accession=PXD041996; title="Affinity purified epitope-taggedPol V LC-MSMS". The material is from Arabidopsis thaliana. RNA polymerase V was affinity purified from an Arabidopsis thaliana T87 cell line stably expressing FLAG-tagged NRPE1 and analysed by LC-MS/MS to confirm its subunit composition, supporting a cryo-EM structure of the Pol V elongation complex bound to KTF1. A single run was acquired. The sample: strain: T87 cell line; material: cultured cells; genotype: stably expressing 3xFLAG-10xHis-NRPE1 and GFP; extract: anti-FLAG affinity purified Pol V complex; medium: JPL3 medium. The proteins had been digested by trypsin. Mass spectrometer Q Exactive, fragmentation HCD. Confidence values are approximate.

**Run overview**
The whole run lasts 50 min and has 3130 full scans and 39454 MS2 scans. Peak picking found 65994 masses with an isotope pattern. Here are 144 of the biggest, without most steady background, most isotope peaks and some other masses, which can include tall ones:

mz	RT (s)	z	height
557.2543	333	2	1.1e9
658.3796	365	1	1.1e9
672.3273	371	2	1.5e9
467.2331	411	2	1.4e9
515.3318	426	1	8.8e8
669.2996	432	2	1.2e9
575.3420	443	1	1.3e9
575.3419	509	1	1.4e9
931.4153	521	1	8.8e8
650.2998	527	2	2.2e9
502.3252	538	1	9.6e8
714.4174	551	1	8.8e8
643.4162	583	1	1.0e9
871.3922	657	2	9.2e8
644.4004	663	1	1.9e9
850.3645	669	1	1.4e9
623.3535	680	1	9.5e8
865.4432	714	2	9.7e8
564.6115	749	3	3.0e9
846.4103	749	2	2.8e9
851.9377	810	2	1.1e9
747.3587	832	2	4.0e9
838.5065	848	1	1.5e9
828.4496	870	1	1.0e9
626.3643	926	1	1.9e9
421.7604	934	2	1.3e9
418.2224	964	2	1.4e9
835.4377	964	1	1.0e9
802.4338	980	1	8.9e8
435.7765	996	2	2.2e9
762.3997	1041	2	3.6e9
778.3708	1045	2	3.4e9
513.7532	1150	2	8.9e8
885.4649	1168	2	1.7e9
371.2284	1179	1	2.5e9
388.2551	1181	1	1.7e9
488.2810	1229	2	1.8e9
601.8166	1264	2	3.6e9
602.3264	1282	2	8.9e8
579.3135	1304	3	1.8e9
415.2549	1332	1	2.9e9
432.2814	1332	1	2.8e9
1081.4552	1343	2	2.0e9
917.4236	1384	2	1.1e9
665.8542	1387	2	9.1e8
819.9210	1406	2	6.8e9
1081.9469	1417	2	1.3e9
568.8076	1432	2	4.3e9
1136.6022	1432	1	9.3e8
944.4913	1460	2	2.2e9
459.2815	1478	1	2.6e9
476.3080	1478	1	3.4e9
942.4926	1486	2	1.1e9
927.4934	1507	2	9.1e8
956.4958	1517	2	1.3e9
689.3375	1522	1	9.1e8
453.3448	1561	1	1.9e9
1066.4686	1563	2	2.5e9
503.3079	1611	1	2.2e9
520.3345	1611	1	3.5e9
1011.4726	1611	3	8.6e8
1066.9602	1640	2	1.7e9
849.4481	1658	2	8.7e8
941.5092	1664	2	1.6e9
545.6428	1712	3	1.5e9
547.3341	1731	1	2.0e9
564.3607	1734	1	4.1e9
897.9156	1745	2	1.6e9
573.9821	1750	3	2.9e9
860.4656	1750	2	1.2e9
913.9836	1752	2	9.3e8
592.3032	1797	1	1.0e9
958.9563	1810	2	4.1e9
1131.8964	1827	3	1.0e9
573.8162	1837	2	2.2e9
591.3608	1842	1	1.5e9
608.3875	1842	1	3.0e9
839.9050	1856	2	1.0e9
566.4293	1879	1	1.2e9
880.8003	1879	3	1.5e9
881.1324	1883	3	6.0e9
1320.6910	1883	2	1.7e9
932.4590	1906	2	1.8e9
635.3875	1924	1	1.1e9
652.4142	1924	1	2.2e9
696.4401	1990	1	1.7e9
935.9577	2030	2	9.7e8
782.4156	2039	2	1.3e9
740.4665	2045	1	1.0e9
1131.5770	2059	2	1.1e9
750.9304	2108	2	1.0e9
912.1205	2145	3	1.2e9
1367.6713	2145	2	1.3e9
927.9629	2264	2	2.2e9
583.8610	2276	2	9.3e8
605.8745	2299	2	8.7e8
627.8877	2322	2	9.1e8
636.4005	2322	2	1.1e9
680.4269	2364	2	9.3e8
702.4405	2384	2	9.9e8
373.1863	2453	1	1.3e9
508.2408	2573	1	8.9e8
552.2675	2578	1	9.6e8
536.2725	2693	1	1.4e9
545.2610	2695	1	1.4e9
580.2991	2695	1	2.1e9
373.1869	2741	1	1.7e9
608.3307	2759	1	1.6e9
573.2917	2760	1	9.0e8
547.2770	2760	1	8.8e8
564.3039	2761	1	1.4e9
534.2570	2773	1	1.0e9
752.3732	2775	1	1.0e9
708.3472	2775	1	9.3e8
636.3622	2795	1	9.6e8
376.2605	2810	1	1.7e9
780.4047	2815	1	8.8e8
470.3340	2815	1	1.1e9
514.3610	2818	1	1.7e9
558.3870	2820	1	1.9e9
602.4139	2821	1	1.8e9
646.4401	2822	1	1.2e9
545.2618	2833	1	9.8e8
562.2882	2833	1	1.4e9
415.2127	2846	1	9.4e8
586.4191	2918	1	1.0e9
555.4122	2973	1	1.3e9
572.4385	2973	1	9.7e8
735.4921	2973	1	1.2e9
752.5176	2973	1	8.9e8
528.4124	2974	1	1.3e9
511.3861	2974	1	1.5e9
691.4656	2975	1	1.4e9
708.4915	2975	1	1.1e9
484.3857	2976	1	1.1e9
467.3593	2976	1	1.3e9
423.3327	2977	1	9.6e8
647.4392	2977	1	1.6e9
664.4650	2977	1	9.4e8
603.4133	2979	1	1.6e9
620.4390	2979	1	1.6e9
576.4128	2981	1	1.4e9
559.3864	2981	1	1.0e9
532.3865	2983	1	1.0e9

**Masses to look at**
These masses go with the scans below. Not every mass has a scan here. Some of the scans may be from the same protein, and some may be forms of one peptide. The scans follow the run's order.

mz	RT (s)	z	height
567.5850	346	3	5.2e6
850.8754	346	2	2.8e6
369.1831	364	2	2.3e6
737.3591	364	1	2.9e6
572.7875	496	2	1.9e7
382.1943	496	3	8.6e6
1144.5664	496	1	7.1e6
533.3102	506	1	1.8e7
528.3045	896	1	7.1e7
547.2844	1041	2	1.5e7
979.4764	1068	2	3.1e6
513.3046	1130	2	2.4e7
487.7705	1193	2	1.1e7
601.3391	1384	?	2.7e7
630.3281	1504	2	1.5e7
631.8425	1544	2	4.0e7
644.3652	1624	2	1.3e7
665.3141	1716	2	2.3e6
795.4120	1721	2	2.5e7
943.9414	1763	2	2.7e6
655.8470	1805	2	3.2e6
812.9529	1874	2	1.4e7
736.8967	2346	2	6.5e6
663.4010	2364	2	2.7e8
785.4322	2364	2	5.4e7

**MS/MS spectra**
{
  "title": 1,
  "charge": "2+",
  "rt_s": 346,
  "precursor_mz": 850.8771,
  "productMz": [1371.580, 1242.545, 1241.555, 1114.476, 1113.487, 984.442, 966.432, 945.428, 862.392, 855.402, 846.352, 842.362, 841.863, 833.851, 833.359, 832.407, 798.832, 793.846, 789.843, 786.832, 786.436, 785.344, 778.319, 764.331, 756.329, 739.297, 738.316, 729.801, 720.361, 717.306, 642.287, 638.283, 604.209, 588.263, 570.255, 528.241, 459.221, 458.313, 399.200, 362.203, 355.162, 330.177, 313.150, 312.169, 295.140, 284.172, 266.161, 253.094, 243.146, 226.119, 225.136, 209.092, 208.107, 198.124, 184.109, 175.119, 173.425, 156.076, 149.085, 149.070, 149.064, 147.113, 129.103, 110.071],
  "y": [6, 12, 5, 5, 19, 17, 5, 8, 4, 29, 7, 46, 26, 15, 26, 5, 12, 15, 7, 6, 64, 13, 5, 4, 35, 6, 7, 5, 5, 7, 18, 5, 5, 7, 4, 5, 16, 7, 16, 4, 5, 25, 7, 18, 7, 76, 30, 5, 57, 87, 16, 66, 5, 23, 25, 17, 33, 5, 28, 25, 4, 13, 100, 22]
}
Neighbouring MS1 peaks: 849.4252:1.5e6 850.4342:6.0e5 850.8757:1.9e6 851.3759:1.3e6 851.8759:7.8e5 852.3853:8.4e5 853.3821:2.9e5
Match: NKSEEEEVNNEDHK
Assignment confidence: 0.99
Source protein: Leucine-rich repeat (LRR) family protein (At5g22320, A0A5S9Y680)
Ion assignments: {"110.071": "immonium H", "129.103": "y1-18", "147.113": "y1", "225.136": "b2-18", "226.119": "b2-17", "243.146": "b2", "253.094": "int. DH", "266.161": "y2-18", "284.172": "y2", "312.169": "b3-18", "313.150": "b3-17", "330.177": "b3", "399.200": "y3", "459.221": "b4", "528.241": "y4", "570.255": "b5-18", "588.263": "b5", "642.287": "y5", "717.306": "b6", "729.801": "y12(2+)", "738.316": "y6-18", "739.297": "y6-17", "756.329": "y6", "785.344": "y13-17(2+)", "793.846": "y13(2+)", "841.863": "precursor-18(2+)", "842.362": "precursor-17(2+)", "846.352": "b7", "855.402": "y7", "945.428": "b8", "966.432": "y8-18", "984.442": "y8", "1113.487": "y9", "1242.545": "y10", "1371.580": "y11"}

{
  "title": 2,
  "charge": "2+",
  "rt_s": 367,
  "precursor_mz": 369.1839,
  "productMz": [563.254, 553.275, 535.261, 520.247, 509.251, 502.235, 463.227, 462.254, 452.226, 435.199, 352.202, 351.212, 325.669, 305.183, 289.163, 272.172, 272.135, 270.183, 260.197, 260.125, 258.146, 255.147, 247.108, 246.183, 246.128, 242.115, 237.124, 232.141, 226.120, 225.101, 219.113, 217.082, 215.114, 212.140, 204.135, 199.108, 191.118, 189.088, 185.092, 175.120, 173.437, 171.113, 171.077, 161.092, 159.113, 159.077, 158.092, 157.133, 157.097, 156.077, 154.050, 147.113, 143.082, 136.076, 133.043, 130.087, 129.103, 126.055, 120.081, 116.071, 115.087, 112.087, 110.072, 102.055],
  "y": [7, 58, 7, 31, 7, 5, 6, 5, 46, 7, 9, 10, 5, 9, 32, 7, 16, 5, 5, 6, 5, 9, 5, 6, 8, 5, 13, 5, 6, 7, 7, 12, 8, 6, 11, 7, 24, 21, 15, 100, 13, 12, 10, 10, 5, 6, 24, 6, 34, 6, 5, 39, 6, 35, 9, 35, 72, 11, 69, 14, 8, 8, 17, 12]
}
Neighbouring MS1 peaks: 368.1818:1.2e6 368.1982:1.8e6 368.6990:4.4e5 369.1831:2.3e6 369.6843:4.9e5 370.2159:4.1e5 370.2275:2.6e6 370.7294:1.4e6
Match: SPTYGGR
Assignment confidence: 0.95
Source protein: Serine/arginine-rich splicing factor RSZ22A (RSZ22A, Q9SJA6)
Ion assignments: {"112.087": "immonium R-17", "136.076": "immonium Y", "157.097": "a2", "158.092": "y1-17", "175.120": "y1", "185.092": "b2", "215.114": "y2-17", "232.141": "y2", "258.146": "a3", "272.135": "y3-17", "289.163": "y3", "325.669": "y6(2+)", "435.199": "y4-17", "452.226": "y4", "535.261": "y5-18", "553.275": "y5", "563.254": "b6"}

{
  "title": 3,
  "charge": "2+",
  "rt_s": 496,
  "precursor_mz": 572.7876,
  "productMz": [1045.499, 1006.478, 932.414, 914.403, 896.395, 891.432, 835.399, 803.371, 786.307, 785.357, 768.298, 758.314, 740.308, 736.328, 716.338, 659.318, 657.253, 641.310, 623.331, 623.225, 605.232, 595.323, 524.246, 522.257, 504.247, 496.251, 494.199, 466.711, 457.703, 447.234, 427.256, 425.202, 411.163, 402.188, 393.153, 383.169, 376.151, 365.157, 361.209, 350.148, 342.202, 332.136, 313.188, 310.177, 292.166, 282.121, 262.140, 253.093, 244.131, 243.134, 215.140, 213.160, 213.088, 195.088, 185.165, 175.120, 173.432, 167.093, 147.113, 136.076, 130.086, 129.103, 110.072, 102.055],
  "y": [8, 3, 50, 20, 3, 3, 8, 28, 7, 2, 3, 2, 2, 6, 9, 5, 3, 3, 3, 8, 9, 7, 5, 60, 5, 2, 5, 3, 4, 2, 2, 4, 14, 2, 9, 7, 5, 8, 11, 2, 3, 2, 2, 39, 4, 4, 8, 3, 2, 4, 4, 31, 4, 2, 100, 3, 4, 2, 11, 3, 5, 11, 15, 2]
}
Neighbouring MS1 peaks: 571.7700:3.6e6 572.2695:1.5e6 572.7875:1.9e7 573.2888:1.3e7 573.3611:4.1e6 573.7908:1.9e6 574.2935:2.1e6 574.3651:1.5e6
Match: VIESGHPDYK
Assignment confidence: 0.99
Source protein: NADP-dependent alkenal double bond reductase P2 (P2, Q39173)
Ion assignments: {"102.055": "immonium E", "110.072": "immonium H", "129.103": "y1-18", "130.086": "y1-17", "136.076": "immonium Y", "147.113": "y1", "167.093": "int. GH-28", "185.165": "a2", "195.088": "int. GH", "213.088": "int. PD", "213.160": "b2", "215.140": "int. IE-28", "243.134": "int. IE", "282.121": "int. SGH", "292.166": "y2-18", "310.177": "y2", "342.202": "b3", "350.148": "int. HPD", "376.151": "int. PDY", "402.188": "y7(2+)", "411.163": "int. ESGH", "425.202": "y3", "457.703": "y8-18(2+)", "466.711": "y8(2+)", "504.247": "y4-18", "522.257": "y4", "641.310": "y5-18", "659.318": "y5", "716.338": "y6", "785.357": "y7-18", "803.371": "y7", "835.399": "b8", "914.403": "y8-18", "932.414": "y8", "1045.499": "y9"}

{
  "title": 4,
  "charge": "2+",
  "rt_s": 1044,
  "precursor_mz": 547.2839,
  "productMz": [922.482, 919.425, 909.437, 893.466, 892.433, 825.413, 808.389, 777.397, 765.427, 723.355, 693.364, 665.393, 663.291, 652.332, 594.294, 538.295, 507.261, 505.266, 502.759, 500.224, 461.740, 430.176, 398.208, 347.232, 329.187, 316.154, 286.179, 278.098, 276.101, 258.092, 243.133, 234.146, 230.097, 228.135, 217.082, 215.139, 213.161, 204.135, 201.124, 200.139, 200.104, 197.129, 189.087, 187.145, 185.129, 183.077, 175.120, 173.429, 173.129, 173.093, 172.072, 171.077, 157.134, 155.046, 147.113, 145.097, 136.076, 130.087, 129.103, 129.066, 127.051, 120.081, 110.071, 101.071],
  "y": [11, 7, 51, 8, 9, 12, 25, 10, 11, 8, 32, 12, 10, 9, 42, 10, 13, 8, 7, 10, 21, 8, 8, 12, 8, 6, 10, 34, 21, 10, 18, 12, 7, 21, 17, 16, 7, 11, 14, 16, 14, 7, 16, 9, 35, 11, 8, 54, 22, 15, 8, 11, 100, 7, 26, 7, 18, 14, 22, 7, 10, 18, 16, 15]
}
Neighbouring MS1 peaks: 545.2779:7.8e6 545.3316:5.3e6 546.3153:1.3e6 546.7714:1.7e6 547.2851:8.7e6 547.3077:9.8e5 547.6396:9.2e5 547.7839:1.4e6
Match: ALTDVSC(+57.02)LSK
Assignment confidence: 0.99
Source protein: Leucine-rich repeat (LRR) family protein (At5g22320, A0A5S9Y680)
Ion assignments: {"129.103": "y1-18", "130.087": "y1-17", "147.113": "y1", "157.134": "a2", "185.129": "b2", "234.146": "y2", "286.179": "b3", "316.154": "int. TDV", "347.232": "y3", "502.759": "y9-18(2+)", "507.261": "y4", "594.294": "y5", "693.364": "y6", "808.389": "y7", "909.437": "y8"}

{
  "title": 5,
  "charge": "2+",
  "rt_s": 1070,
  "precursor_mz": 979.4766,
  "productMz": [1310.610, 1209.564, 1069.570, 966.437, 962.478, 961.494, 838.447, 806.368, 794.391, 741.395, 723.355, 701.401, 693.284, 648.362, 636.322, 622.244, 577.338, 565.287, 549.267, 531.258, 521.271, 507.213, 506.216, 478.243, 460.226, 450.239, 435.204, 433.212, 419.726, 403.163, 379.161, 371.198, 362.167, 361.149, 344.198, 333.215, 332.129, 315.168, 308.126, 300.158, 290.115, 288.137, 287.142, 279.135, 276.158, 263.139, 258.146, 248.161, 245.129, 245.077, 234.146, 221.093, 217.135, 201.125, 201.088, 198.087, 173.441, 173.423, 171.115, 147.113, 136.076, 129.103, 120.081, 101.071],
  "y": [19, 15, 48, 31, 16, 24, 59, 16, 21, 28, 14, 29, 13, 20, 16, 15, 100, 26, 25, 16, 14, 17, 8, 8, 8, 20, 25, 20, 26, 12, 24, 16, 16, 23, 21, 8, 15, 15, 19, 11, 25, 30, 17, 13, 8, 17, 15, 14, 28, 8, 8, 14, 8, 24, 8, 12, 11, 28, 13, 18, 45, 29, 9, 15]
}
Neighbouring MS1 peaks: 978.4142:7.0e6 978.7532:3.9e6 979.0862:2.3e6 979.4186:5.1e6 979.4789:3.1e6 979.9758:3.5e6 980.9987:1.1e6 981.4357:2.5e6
Match: YGSAVAVTGSVGDASASTETK
Assignment confidence: 0.99
Source protein: hypothetical protein (At4g37660, A0A7G2F6S5)
Ion assignments: {"129.103": "y1-18", "136.076": "immonium Y", "147.113": "y1", "221.093": "b2", "248.161": "y2", "258.146": "int. SAV", "290.115": "b3-18", "308.126": "b3", "315.168": "int. GSAV", "361.149": "b4-18", "379.161": "b4", "460.226": "b5-18", "521.271": "a6", "531.258": "b6-18", "549.267": "b6", "565.287": "y5", "636.322": "y6", "723.355": "y7", "794.391": "y8", "966.437": "y10", "1209.564": "y13", "1310.610": "y14"}

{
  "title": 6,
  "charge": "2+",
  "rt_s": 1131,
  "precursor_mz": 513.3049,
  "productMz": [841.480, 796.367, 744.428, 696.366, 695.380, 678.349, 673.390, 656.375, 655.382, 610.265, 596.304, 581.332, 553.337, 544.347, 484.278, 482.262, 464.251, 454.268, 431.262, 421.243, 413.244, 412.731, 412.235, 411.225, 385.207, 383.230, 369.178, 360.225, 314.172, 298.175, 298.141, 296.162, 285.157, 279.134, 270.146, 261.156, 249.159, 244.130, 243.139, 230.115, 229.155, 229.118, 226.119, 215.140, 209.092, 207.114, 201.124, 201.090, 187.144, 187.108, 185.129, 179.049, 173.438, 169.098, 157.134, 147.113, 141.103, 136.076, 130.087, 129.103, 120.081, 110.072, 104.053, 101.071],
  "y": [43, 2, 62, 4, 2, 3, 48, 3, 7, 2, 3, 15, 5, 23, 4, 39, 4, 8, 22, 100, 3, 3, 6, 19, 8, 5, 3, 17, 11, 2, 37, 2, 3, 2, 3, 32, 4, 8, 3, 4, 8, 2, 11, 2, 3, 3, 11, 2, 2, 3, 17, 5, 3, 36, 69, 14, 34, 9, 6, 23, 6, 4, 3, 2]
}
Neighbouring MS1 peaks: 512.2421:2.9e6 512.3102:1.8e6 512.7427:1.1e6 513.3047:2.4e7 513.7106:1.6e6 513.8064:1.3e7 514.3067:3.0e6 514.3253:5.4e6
Match: ALPAELAVNK
Assignment confidence: 0.99
Source protein: Leucine-rich repeat (LRR) family protein (At5g22320, A0A5S9Y680)
Ion assignments: {"129.103": "y1-18", "130.087": "y1-17", "141.103": "int. PA-28", "147.113": "y1", "157.134": "a2", "169.098": "int. PA", "185.129": "b2", "244.130": "y2-17", "261.156": "y2", "285.157": "int. AVN", "296.162": "int. AEL-18", "298.141": "int. PAE", "314.172": "int. AEL", "360.225": "y3", "385.207": "int. AELA", "411.225": "int. LPAE", "412.235": "y8-18(2+)", "412.731": "y8-17(2+)", "413.244": "int. ELAV", "421.243": "y8(2+)", "431.262": "y4", "454.268": "a5", "464.251": "b5-18", "482.262": "b5", "544.347": "y5", "581.332": "int. PAELAV", "655.382": "y6-18", "673.390": "y6", "744.428": "y7", "841.480": "y8"}

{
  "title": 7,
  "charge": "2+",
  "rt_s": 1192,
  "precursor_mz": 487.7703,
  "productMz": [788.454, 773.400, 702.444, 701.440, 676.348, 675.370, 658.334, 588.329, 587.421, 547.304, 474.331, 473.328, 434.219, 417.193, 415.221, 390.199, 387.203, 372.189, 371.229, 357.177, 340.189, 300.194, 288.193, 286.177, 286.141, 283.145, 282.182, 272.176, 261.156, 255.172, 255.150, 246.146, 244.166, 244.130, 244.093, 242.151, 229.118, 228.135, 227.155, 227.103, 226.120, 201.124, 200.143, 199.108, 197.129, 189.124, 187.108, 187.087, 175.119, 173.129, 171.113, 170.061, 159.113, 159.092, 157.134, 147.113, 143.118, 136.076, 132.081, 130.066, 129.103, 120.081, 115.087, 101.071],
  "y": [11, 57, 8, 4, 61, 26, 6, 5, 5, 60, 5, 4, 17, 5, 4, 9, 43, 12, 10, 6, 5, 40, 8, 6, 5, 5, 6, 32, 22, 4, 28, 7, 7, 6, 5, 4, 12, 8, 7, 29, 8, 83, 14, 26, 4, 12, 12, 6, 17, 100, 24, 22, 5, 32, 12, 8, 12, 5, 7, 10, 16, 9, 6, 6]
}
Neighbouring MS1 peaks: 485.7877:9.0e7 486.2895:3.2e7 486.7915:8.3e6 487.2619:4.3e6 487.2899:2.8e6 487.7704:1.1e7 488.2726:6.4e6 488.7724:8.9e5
Match: WLSVVENK
Assignment confidence: 0.99
Source protein: Leucine-rich repeat (LRR) family protein (At5g22320, A0A5S9Y680)
Ion assignments: {"129.103": "y1-18", "147.113": "y1", "159.092": "immonium W", "244.130": "y2-17", "261.156": "y2", "272.176": "a2", "282.182": "int. LSV-18", "286.177": "int. SVV", "300.194": "int. LSV", "372.189": "y3-18", "387.203": "b3", "390.199": "y3", "415.221": "int. SVVE", "675.370": "y6", "788.454": "y7"}

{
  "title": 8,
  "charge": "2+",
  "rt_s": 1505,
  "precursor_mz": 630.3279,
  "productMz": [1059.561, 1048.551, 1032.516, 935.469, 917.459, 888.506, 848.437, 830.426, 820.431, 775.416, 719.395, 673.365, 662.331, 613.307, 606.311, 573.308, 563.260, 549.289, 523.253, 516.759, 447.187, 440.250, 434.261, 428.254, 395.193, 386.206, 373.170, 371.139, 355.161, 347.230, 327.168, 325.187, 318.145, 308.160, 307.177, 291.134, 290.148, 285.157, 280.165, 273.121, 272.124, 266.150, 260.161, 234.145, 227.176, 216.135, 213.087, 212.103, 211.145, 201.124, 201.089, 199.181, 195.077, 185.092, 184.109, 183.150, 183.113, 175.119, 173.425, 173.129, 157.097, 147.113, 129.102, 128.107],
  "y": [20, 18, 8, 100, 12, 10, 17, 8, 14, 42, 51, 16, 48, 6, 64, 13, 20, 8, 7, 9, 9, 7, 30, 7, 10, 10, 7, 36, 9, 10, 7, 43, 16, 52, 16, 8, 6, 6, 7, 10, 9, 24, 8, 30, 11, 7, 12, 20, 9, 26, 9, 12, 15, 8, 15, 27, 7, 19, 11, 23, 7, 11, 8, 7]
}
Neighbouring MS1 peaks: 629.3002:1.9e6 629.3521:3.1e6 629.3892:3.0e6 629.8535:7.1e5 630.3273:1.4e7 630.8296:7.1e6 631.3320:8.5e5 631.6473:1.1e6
Match: NPISEIGDSLSK
Assignment confidence: 0.99
Source protein: Leucine-rich repeat (LRR) family protein (At5g22320, A0A5S9Y680)
Ion assignments: {"129.102": "y1-18", "147.113": "y1", "173.129": "int. IS-28", "183.113": "int. IS-18", "183.150": "int. PI-28", "184.109": "a2", "195.077": "b2-17", "201.124": "int. IS", "211.145": "int. PI", "212.103": "b2", "216.135": "y2-18", "234.145": "y2", "307.177": "b3-18", "308.160": "b3-17", "325.187": "b3", "347.230": "y3", "373.170": "int. IGDS", "395.193": "b4-17", "434.261": "y4", "523.253": "b5-18", "549.289": "y5", "573.308": "y11(2+)", "606.311": "y6", "719.395": "y7", "830.426": "y8-18", "848.437": "y8", "917.459": "y9-18", "935.469": "y9", "1048.551": "y10"}

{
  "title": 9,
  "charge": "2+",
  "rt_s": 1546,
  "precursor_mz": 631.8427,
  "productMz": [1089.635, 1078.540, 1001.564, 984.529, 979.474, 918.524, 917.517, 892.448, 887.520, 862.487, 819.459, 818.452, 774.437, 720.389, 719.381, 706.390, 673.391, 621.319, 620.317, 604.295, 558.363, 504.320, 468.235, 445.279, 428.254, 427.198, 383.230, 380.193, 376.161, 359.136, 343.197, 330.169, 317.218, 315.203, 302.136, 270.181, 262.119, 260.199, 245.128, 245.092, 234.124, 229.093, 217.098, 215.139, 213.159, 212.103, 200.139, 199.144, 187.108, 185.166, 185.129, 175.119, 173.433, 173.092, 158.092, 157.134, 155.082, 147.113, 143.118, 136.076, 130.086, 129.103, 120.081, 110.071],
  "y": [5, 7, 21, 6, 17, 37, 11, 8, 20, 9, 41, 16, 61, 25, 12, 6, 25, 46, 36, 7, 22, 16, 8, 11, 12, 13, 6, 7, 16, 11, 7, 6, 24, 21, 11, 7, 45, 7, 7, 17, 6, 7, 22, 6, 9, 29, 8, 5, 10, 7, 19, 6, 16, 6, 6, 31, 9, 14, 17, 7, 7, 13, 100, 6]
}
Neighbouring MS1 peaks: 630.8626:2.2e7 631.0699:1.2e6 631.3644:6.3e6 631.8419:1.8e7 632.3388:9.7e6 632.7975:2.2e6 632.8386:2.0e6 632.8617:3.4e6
Match: FNNLTDLQGLK
Assignment confidence: 0.99
Source protein: Leucine-rich repeat (LRR) family protein (At5g22320, A0A5S9Y680)
Ion assignments: {"120.081": "immonium F", "129.103": "y1-18", "130.086": "y1-17", "147.113": "y1", "215.139": "int. LT", "229.093": "int. NN", "234.124": "a2", "245.092": "b2-17", "260.199": "y2", "262.119": "b2", "317.218": "y3", "330.169": "int. LTD", "359.136": "b3-17", "376.161": "b3", "428.254": "y4-17", "445.279": "y4", "558.363": "y5", "673.391": "y6", "774.437": "y7", "887.520": "y8", "984.529": "y9-17", "1001.564": "y9"}
Probable second peptide in the scan: ATGIVVVPGSGFR [z=2] - b2 173.092, y1 175.119, b4 343.197, y6 620.317, y7 719.381, y8 818.452, y9 917.517

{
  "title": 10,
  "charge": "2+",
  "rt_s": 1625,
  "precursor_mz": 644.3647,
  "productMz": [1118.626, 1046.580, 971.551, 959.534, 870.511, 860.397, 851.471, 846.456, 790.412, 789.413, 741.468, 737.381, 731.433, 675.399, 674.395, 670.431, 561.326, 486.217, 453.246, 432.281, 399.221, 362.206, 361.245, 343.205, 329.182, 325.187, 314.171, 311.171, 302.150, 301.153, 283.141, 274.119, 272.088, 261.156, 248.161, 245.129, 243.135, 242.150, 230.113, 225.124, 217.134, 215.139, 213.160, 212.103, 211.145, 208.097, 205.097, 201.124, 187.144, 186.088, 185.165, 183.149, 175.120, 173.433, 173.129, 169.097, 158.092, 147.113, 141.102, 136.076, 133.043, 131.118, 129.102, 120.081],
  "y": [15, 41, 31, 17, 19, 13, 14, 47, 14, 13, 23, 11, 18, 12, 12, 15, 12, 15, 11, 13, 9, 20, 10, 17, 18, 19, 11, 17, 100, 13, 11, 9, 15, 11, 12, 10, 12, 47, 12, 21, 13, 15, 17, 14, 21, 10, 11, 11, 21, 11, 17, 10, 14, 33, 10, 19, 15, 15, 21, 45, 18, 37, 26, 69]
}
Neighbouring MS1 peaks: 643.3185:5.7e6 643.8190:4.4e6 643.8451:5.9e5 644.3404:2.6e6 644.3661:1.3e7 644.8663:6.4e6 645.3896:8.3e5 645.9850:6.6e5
Match: LQSLN(+0.98)GIEALTK
Assignment confidence: 0.99
Source protein: Leucine-rich repeat (LRR) family protein (At5g22320, A0A5S9Y680)
Ion assignments: {"129.102": "y1-18", "147.113": "y1", "225.124": "b2-17", "242.150": "b2", "248.161": "y2", "311.171": "b3-18", "314.171": "int. IEA", "329.182": "b3", "361.245": "y3", "399.221": "int. LN(+0.98)GI", "432.281": "y4", "561.326": "y5", "731.433": "y7", "846.456": "y8", "959.534": "y9", "1046.580": "y10"}

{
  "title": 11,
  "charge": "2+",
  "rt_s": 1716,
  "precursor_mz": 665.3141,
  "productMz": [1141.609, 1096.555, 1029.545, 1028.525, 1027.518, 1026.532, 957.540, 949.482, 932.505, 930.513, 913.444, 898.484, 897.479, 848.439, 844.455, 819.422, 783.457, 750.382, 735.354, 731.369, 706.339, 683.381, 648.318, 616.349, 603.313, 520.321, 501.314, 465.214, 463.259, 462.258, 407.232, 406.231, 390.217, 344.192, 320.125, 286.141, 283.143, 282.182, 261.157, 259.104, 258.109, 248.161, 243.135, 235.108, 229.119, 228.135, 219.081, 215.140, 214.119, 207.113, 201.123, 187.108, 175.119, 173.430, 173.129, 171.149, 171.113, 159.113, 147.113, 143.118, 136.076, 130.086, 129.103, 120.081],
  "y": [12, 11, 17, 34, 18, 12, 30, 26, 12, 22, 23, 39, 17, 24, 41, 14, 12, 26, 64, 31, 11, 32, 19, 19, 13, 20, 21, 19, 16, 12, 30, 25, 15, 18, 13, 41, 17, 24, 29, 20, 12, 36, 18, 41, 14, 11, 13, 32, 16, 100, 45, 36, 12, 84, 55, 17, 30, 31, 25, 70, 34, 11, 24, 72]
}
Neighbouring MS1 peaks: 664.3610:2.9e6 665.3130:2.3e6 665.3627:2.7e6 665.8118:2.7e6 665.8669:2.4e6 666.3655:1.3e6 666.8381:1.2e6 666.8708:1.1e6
Match: GIDMYFENVGGK
Assignment confidence: 0.99
Source protein: NADP-dependent alkenal double bond reductase P2 (P2, Q39173)
Ion assignments: {"120.081": "immonium F", "129.103": "y1-18", "130.086": "y1-17", "136.076": "immonium Y", "143.118": "a2", "147.113": "y1", "171.113": "b2", "187.108": "y2-17", "214.119": "int. VGG", "261.157": "y3", "286.141": "b3", "603.313": "y6", "750.382": "y7", "913.444": "y8"}
Probable second peptide in the scan: SFFTISGEVDTK [z=2] - b2 235.108, y2 248.161, y4 462.258, y6 648.318, y7 735.354, y8 848.439, y9 949.482, y10 1096.555

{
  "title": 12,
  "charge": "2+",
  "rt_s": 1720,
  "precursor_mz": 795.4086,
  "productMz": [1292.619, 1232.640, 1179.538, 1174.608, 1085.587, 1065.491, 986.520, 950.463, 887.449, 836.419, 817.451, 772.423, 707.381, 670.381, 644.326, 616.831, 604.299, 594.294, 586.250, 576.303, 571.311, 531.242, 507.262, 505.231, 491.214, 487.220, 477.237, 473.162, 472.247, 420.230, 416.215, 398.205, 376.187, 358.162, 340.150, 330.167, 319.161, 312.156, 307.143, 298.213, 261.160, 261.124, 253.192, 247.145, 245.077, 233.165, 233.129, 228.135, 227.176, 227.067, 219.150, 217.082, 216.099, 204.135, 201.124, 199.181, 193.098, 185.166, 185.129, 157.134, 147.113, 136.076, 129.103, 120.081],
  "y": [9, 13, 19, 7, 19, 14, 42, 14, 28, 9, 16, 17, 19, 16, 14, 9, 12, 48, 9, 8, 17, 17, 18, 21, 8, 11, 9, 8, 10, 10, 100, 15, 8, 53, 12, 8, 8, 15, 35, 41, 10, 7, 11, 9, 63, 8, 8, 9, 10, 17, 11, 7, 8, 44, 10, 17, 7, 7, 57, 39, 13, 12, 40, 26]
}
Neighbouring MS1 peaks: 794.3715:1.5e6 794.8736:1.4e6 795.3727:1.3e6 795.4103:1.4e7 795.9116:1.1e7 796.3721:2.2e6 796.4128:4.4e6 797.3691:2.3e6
Match: ALILNDNEISSIC(+57.02)K
Assignment confidence: 0.90
Source protein: Leucine-rich repeat (LRR) family protein (At5g22320, A0A5S9Y680)
Ion assignments: {"129.103": "y1-18", "147.113": "y1", "157.134": "a2", "185.129": "b2", "298.213": "b3", "307.143": "y2", "312.156": "int. EIS-18", "330.167": "int. EIS", "420.230": "y3", "473.162": "int. NDNE", "507.262": "y4", "594.294": "y5", "707.381": "y6", "836.419": "y7", "950.463": "y8", "1065.491": "y9", "1179.538": "y10", "1292.619": "y11"}

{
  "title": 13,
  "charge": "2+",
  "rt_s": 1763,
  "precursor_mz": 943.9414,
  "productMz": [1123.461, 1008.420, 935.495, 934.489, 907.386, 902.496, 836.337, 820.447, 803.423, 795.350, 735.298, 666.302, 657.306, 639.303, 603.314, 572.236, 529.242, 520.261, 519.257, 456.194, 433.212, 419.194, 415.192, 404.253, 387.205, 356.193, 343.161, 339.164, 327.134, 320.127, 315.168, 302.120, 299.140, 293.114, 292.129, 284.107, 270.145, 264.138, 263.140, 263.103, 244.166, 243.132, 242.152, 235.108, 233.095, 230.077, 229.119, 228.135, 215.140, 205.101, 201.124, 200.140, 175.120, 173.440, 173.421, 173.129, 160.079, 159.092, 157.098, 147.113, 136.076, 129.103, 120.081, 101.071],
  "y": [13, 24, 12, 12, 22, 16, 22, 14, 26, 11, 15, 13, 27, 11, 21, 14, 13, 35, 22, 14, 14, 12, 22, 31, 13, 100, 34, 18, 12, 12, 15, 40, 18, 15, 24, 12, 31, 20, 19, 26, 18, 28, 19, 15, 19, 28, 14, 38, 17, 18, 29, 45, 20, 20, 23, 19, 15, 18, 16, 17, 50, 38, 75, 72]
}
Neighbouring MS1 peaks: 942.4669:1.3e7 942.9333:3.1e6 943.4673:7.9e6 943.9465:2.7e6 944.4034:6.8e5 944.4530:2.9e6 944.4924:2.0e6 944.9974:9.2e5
Match: GVFDFSGNENSETVSGIK
Assignment confidence: 0.90
Source protein: At5g11330 (At5g11330, Q9LFM4)
Ion assignments: {"120.081": "immonium F", "129.103": "a2", "147.113": "y1", "157.098": "b2", "404.253": "y4", "419.194": "b4", "803.423": "y8-17", "820.447": "y8", "934.489": "y9", "935.495": "y9 isotope"}

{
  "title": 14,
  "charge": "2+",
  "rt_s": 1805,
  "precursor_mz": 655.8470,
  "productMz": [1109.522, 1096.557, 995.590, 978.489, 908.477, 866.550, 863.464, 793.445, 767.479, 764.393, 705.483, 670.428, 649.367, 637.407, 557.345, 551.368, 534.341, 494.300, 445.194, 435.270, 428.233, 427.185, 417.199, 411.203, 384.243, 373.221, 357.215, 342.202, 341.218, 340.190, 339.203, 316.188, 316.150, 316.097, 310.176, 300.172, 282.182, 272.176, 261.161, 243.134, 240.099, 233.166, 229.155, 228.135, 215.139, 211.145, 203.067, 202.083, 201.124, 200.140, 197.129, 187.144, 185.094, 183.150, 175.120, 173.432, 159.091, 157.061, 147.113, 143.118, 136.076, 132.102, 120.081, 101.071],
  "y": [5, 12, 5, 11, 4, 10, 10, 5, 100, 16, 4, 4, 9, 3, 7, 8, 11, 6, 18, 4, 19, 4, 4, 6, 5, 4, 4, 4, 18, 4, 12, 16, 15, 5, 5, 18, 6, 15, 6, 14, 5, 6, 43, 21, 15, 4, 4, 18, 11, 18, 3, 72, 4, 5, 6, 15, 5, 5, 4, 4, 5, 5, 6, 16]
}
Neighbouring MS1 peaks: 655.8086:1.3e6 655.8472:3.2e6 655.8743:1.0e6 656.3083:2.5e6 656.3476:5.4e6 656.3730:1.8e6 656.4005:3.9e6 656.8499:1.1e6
Match: TISTDALDALYK
Assignment confidence: 0.80
Lower-ranked matches: other, 0.20
Source protein: Dihydrolipoyllysine-residue acetyltransferase component 5 of pyruvate dehydrogenase complex, chloroplastic (EMB3003, Q9C8P0), if the peptide is right
Ion assignments: {"136.076": "immonium Y", "147.113": "y1", "187.144": "a2", "197.129": "b2-18", "215.139": "b2", "310.176": "y2", "494.300": "y4", "793.445": "y7", "908.477": "y8", "1096.557": "y10"}

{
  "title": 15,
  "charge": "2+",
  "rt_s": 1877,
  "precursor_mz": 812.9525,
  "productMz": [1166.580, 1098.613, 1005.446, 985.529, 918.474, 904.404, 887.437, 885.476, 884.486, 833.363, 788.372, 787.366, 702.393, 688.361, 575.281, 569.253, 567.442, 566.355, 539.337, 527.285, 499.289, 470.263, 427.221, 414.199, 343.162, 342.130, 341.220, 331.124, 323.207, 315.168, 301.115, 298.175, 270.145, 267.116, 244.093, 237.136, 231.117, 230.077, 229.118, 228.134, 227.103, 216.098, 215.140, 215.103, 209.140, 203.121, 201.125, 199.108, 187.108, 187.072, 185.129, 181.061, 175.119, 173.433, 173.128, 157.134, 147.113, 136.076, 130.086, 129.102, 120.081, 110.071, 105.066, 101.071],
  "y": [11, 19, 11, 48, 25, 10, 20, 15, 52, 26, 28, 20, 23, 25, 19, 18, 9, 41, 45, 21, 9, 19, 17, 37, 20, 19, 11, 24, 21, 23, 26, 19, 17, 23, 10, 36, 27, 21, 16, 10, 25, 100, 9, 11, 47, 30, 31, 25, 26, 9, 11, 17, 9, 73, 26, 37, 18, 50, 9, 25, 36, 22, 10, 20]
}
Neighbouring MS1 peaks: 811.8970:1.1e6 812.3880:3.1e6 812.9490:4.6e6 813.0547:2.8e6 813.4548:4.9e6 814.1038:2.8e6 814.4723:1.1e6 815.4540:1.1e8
Match: AIDGGLITPVLQNADK
Assignment confidence: 0.99
Source protein: Dihydrolipoyllysine-residue acetyltransferase component 5 of pyruvate dehydrogenase complex, chloroplastic (EMB3003, Q9C8P0)
Ion assignments: {"101.071": "immonium Q", "129.102": "y1-18", "130.086": "y1-17", "147.113": "y1", "157.134": "a2", "185.129": "b2", "228.134": "int. GGL", "230.077": "int. DGG", "298.175": "int. TPV", "301.115": "int. NAD", "315.168": "y3-18", "341.220": "int. VLQ", "343.162": "int. IDGG", "414.199": "b5", "499.289": "a6", "527.285": "b6", "575.281": "y5", "688.361": "y6", "884.486": "y8", "985.529": "y9", "1098.613": "y10"}

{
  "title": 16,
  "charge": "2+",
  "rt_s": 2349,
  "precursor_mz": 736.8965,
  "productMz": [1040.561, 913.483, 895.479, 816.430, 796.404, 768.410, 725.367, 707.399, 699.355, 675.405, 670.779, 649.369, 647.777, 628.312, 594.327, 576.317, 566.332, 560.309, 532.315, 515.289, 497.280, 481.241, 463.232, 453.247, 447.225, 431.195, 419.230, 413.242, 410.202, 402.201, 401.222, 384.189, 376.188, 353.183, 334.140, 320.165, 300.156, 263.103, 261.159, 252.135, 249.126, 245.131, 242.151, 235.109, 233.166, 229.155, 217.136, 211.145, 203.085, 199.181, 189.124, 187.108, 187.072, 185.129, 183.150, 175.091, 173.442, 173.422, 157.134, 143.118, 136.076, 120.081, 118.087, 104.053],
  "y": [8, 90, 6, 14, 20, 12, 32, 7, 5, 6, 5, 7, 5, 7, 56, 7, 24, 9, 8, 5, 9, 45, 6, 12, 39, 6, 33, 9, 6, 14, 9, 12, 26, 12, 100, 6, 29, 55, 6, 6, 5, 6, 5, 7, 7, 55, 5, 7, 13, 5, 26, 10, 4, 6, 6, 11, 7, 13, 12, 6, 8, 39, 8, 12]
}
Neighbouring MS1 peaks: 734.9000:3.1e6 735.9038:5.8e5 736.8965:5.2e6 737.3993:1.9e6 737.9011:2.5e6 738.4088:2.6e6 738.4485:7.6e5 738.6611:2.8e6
Match: FDAILPPGTGAIMAV
Assignment confidence: 0.99
Source protein: Dihydrolipoyllysine-residue acetyltransferase component 5 of pyruvate dehydrogenase complex, chloroplastic (EMB3003, Q9C8P0)
Ion assignments: {"104.053": "immonium M", "118.087": "y1", "120.081": "immonium F", "189.124": "y2", "235.109": "a2", "242.151": "int. GAI", "252.135": "int. PPG", "263.103": "b2", "300.156": "int. DAI", "320.165": "y3", "334.140": "b3", "353.183": "int. PPGT", "384.189": "int. PGTGA", "410.202": "int. PPGTG", "413.242": "int. DAIL", "419.230": "a4", "447.225": "b4", "481.241": "int. PPGTGA", "532.315": "a5", "560.309": "b5", "816.430": "y9", "895.479": "y10-18", "913.483": "y10"}

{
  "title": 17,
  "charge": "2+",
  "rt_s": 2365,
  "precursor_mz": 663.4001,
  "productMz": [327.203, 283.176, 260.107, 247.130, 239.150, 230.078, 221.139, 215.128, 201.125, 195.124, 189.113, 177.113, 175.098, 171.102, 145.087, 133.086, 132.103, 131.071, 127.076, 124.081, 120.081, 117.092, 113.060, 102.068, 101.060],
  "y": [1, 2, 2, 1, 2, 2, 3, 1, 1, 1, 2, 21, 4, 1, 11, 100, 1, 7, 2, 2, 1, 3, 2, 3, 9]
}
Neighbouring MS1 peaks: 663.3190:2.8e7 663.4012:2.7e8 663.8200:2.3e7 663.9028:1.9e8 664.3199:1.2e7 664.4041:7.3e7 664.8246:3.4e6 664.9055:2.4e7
Match: none found

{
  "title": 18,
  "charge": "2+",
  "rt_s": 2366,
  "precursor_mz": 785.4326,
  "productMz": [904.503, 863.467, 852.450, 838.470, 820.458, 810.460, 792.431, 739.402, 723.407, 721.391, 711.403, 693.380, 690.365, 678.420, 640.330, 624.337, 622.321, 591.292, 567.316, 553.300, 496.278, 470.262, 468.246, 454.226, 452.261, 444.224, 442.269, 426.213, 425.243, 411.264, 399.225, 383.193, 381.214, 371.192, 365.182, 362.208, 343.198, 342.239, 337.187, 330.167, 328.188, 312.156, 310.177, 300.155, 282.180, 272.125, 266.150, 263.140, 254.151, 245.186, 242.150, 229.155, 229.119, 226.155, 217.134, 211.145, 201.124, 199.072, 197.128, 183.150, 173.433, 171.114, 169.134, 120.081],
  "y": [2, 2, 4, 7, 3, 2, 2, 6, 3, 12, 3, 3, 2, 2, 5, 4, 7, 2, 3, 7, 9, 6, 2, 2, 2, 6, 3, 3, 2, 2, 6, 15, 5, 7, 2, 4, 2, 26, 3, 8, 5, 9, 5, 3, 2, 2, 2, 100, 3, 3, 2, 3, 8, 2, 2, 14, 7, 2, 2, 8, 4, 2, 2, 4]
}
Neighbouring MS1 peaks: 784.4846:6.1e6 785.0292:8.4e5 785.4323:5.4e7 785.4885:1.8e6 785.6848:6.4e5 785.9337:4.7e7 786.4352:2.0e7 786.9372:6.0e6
Match: EVVAAPGVELGSVVPF
Assignment confidence: 0.99
Source protein: Dihydrolipoyllysine-residue acetyltransferase component 5 of pyruvate dehydrogenase complex, chloroplastic (EMB3003, Q9C8P0)
Ion assignments: {"120.081": "immonium F", "169.134": "int. VP-28", "171.114": "int. VA", "197.128": "int. VP", "201.124": "a2", "229.119": "b2", "242.150": "int. VAA", "254.151": "int. PGV", "263.140": "y2", "300.155": "int. ELG", "310.177": "b3-18", "328.188": "b3", "343.198": "int. GSVV", "362.208": "y3", "381.214": "b4-18", "383.193": "int. PGVE", "399.225": "b4", "442.269": "a5", "470.262": "b5", "496.278": "int. PGVEL", "553.300": "int. PGVELG", "567.316": "b6", "624.337": "b7", "723.407": "b8", "852.450": "b9"}

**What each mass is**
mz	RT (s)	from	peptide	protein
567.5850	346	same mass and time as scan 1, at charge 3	NKSEEEEVNNEDHK	Leucine-rich repeat (LRR) family protein (A0A5S9Y680)
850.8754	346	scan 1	NKSEEEEVNNEDHK	Leucine-rich repeat (LRR) family protein (A0A5S9Y680)
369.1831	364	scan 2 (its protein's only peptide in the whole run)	SPTYGGR	RSZ22A (rests on one peptide)
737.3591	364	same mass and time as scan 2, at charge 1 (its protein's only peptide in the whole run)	SPTYGGR	RSZ22A (rests on one peptide)
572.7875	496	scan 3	VIESGHPDYK	P2
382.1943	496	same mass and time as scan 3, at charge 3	VIESGHPDYK	P2
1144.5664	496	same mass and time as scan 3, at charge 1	VIESGHPDYK	P2
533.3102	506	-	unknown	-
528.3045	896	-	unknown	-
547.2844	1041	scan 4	ALTDVSC(+57.02)LSK	Leucine-rich repeat (LRR) family protein (A0A5S9Y680)
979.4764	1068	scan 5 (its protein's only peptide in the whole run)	YGSAVAVTGSVGDASASTETK	hypothetical protein (A0A7G2F6S5) (rests on one peptide)
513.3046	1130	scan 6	ALPAELAVNK	Leucine-rich repeat (LRR) family protein (A0A5S9Y680)
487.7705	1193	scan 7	WLSVVENK	Leucine-rich repeat (LRR) family protein (A0A5S9Y680)
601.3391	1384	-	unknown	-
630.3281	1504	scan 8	NPISEIGDSLSK	Leucine-rich repeat (LRR) family protein (A0A5S9Y680)
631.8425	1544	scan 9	FNNLTDLQGLK	Leucine-rich repeat (LRR) family protein (A0A5S9Y680)
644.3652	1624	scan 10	LQSLN(+0.98)GIEALTK	Leucine-rich repeat (LRR) family protein (A0A5S9Y680)
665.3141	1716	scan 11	GIDMYFENVGGK	P2
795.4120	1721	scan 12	ALILNDNEISSIC(+57.02)K	Leucine-rich repeat (LRR) family protein (A0A5S9Y680)
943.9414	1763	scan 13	GVFDFSGNENSETVSGIK	At5g11330 (Q9LFM4)
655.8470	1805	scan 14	TISTDALDALYK (uncertain)	EMB3003, if the peptide is right
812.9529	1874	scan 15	AIDGGLITPVLQNADK	EMB3003
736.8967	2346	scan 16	FDAILPPGTGAIMAV	EMB3003
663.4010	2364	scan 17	likely an ethoxylated polymer, one of a series 44.026 Da apart in neutral mass	-
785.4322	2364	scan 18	EVVAAPGVELGSVVPF	EMB3003

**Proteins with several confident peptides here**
- Scans 1, 4, 6, 7, 8, 9, 10 and 12: 8 peptides of Leucine-rich repeat (LRR) family protein (At5g22320, A0A5S9Y680). These scans cover residues 30-39, 50-60, 67-86, 111-124, 139-150, 189-198 and 306-319 of its 452 residues.
- Scans 3 and 11: 2 peptides of NADP-dependent alkenal double bond reductase P2 (P2, Q39173). These scans cover residues 84-93 and 223-234 of its 343 residues.
- Scans 15, 16 and 18: 3 peptides of Dihydrolipoyllysine-residue acetyltransferase component 5 of pyruvate dehydrogenase complex, chloroplastic (EMB3003, Q9C8P0). These scans cover residues 234-249, 335-350 and 395-409 of its 465 residues. Scan 14 may belong here too.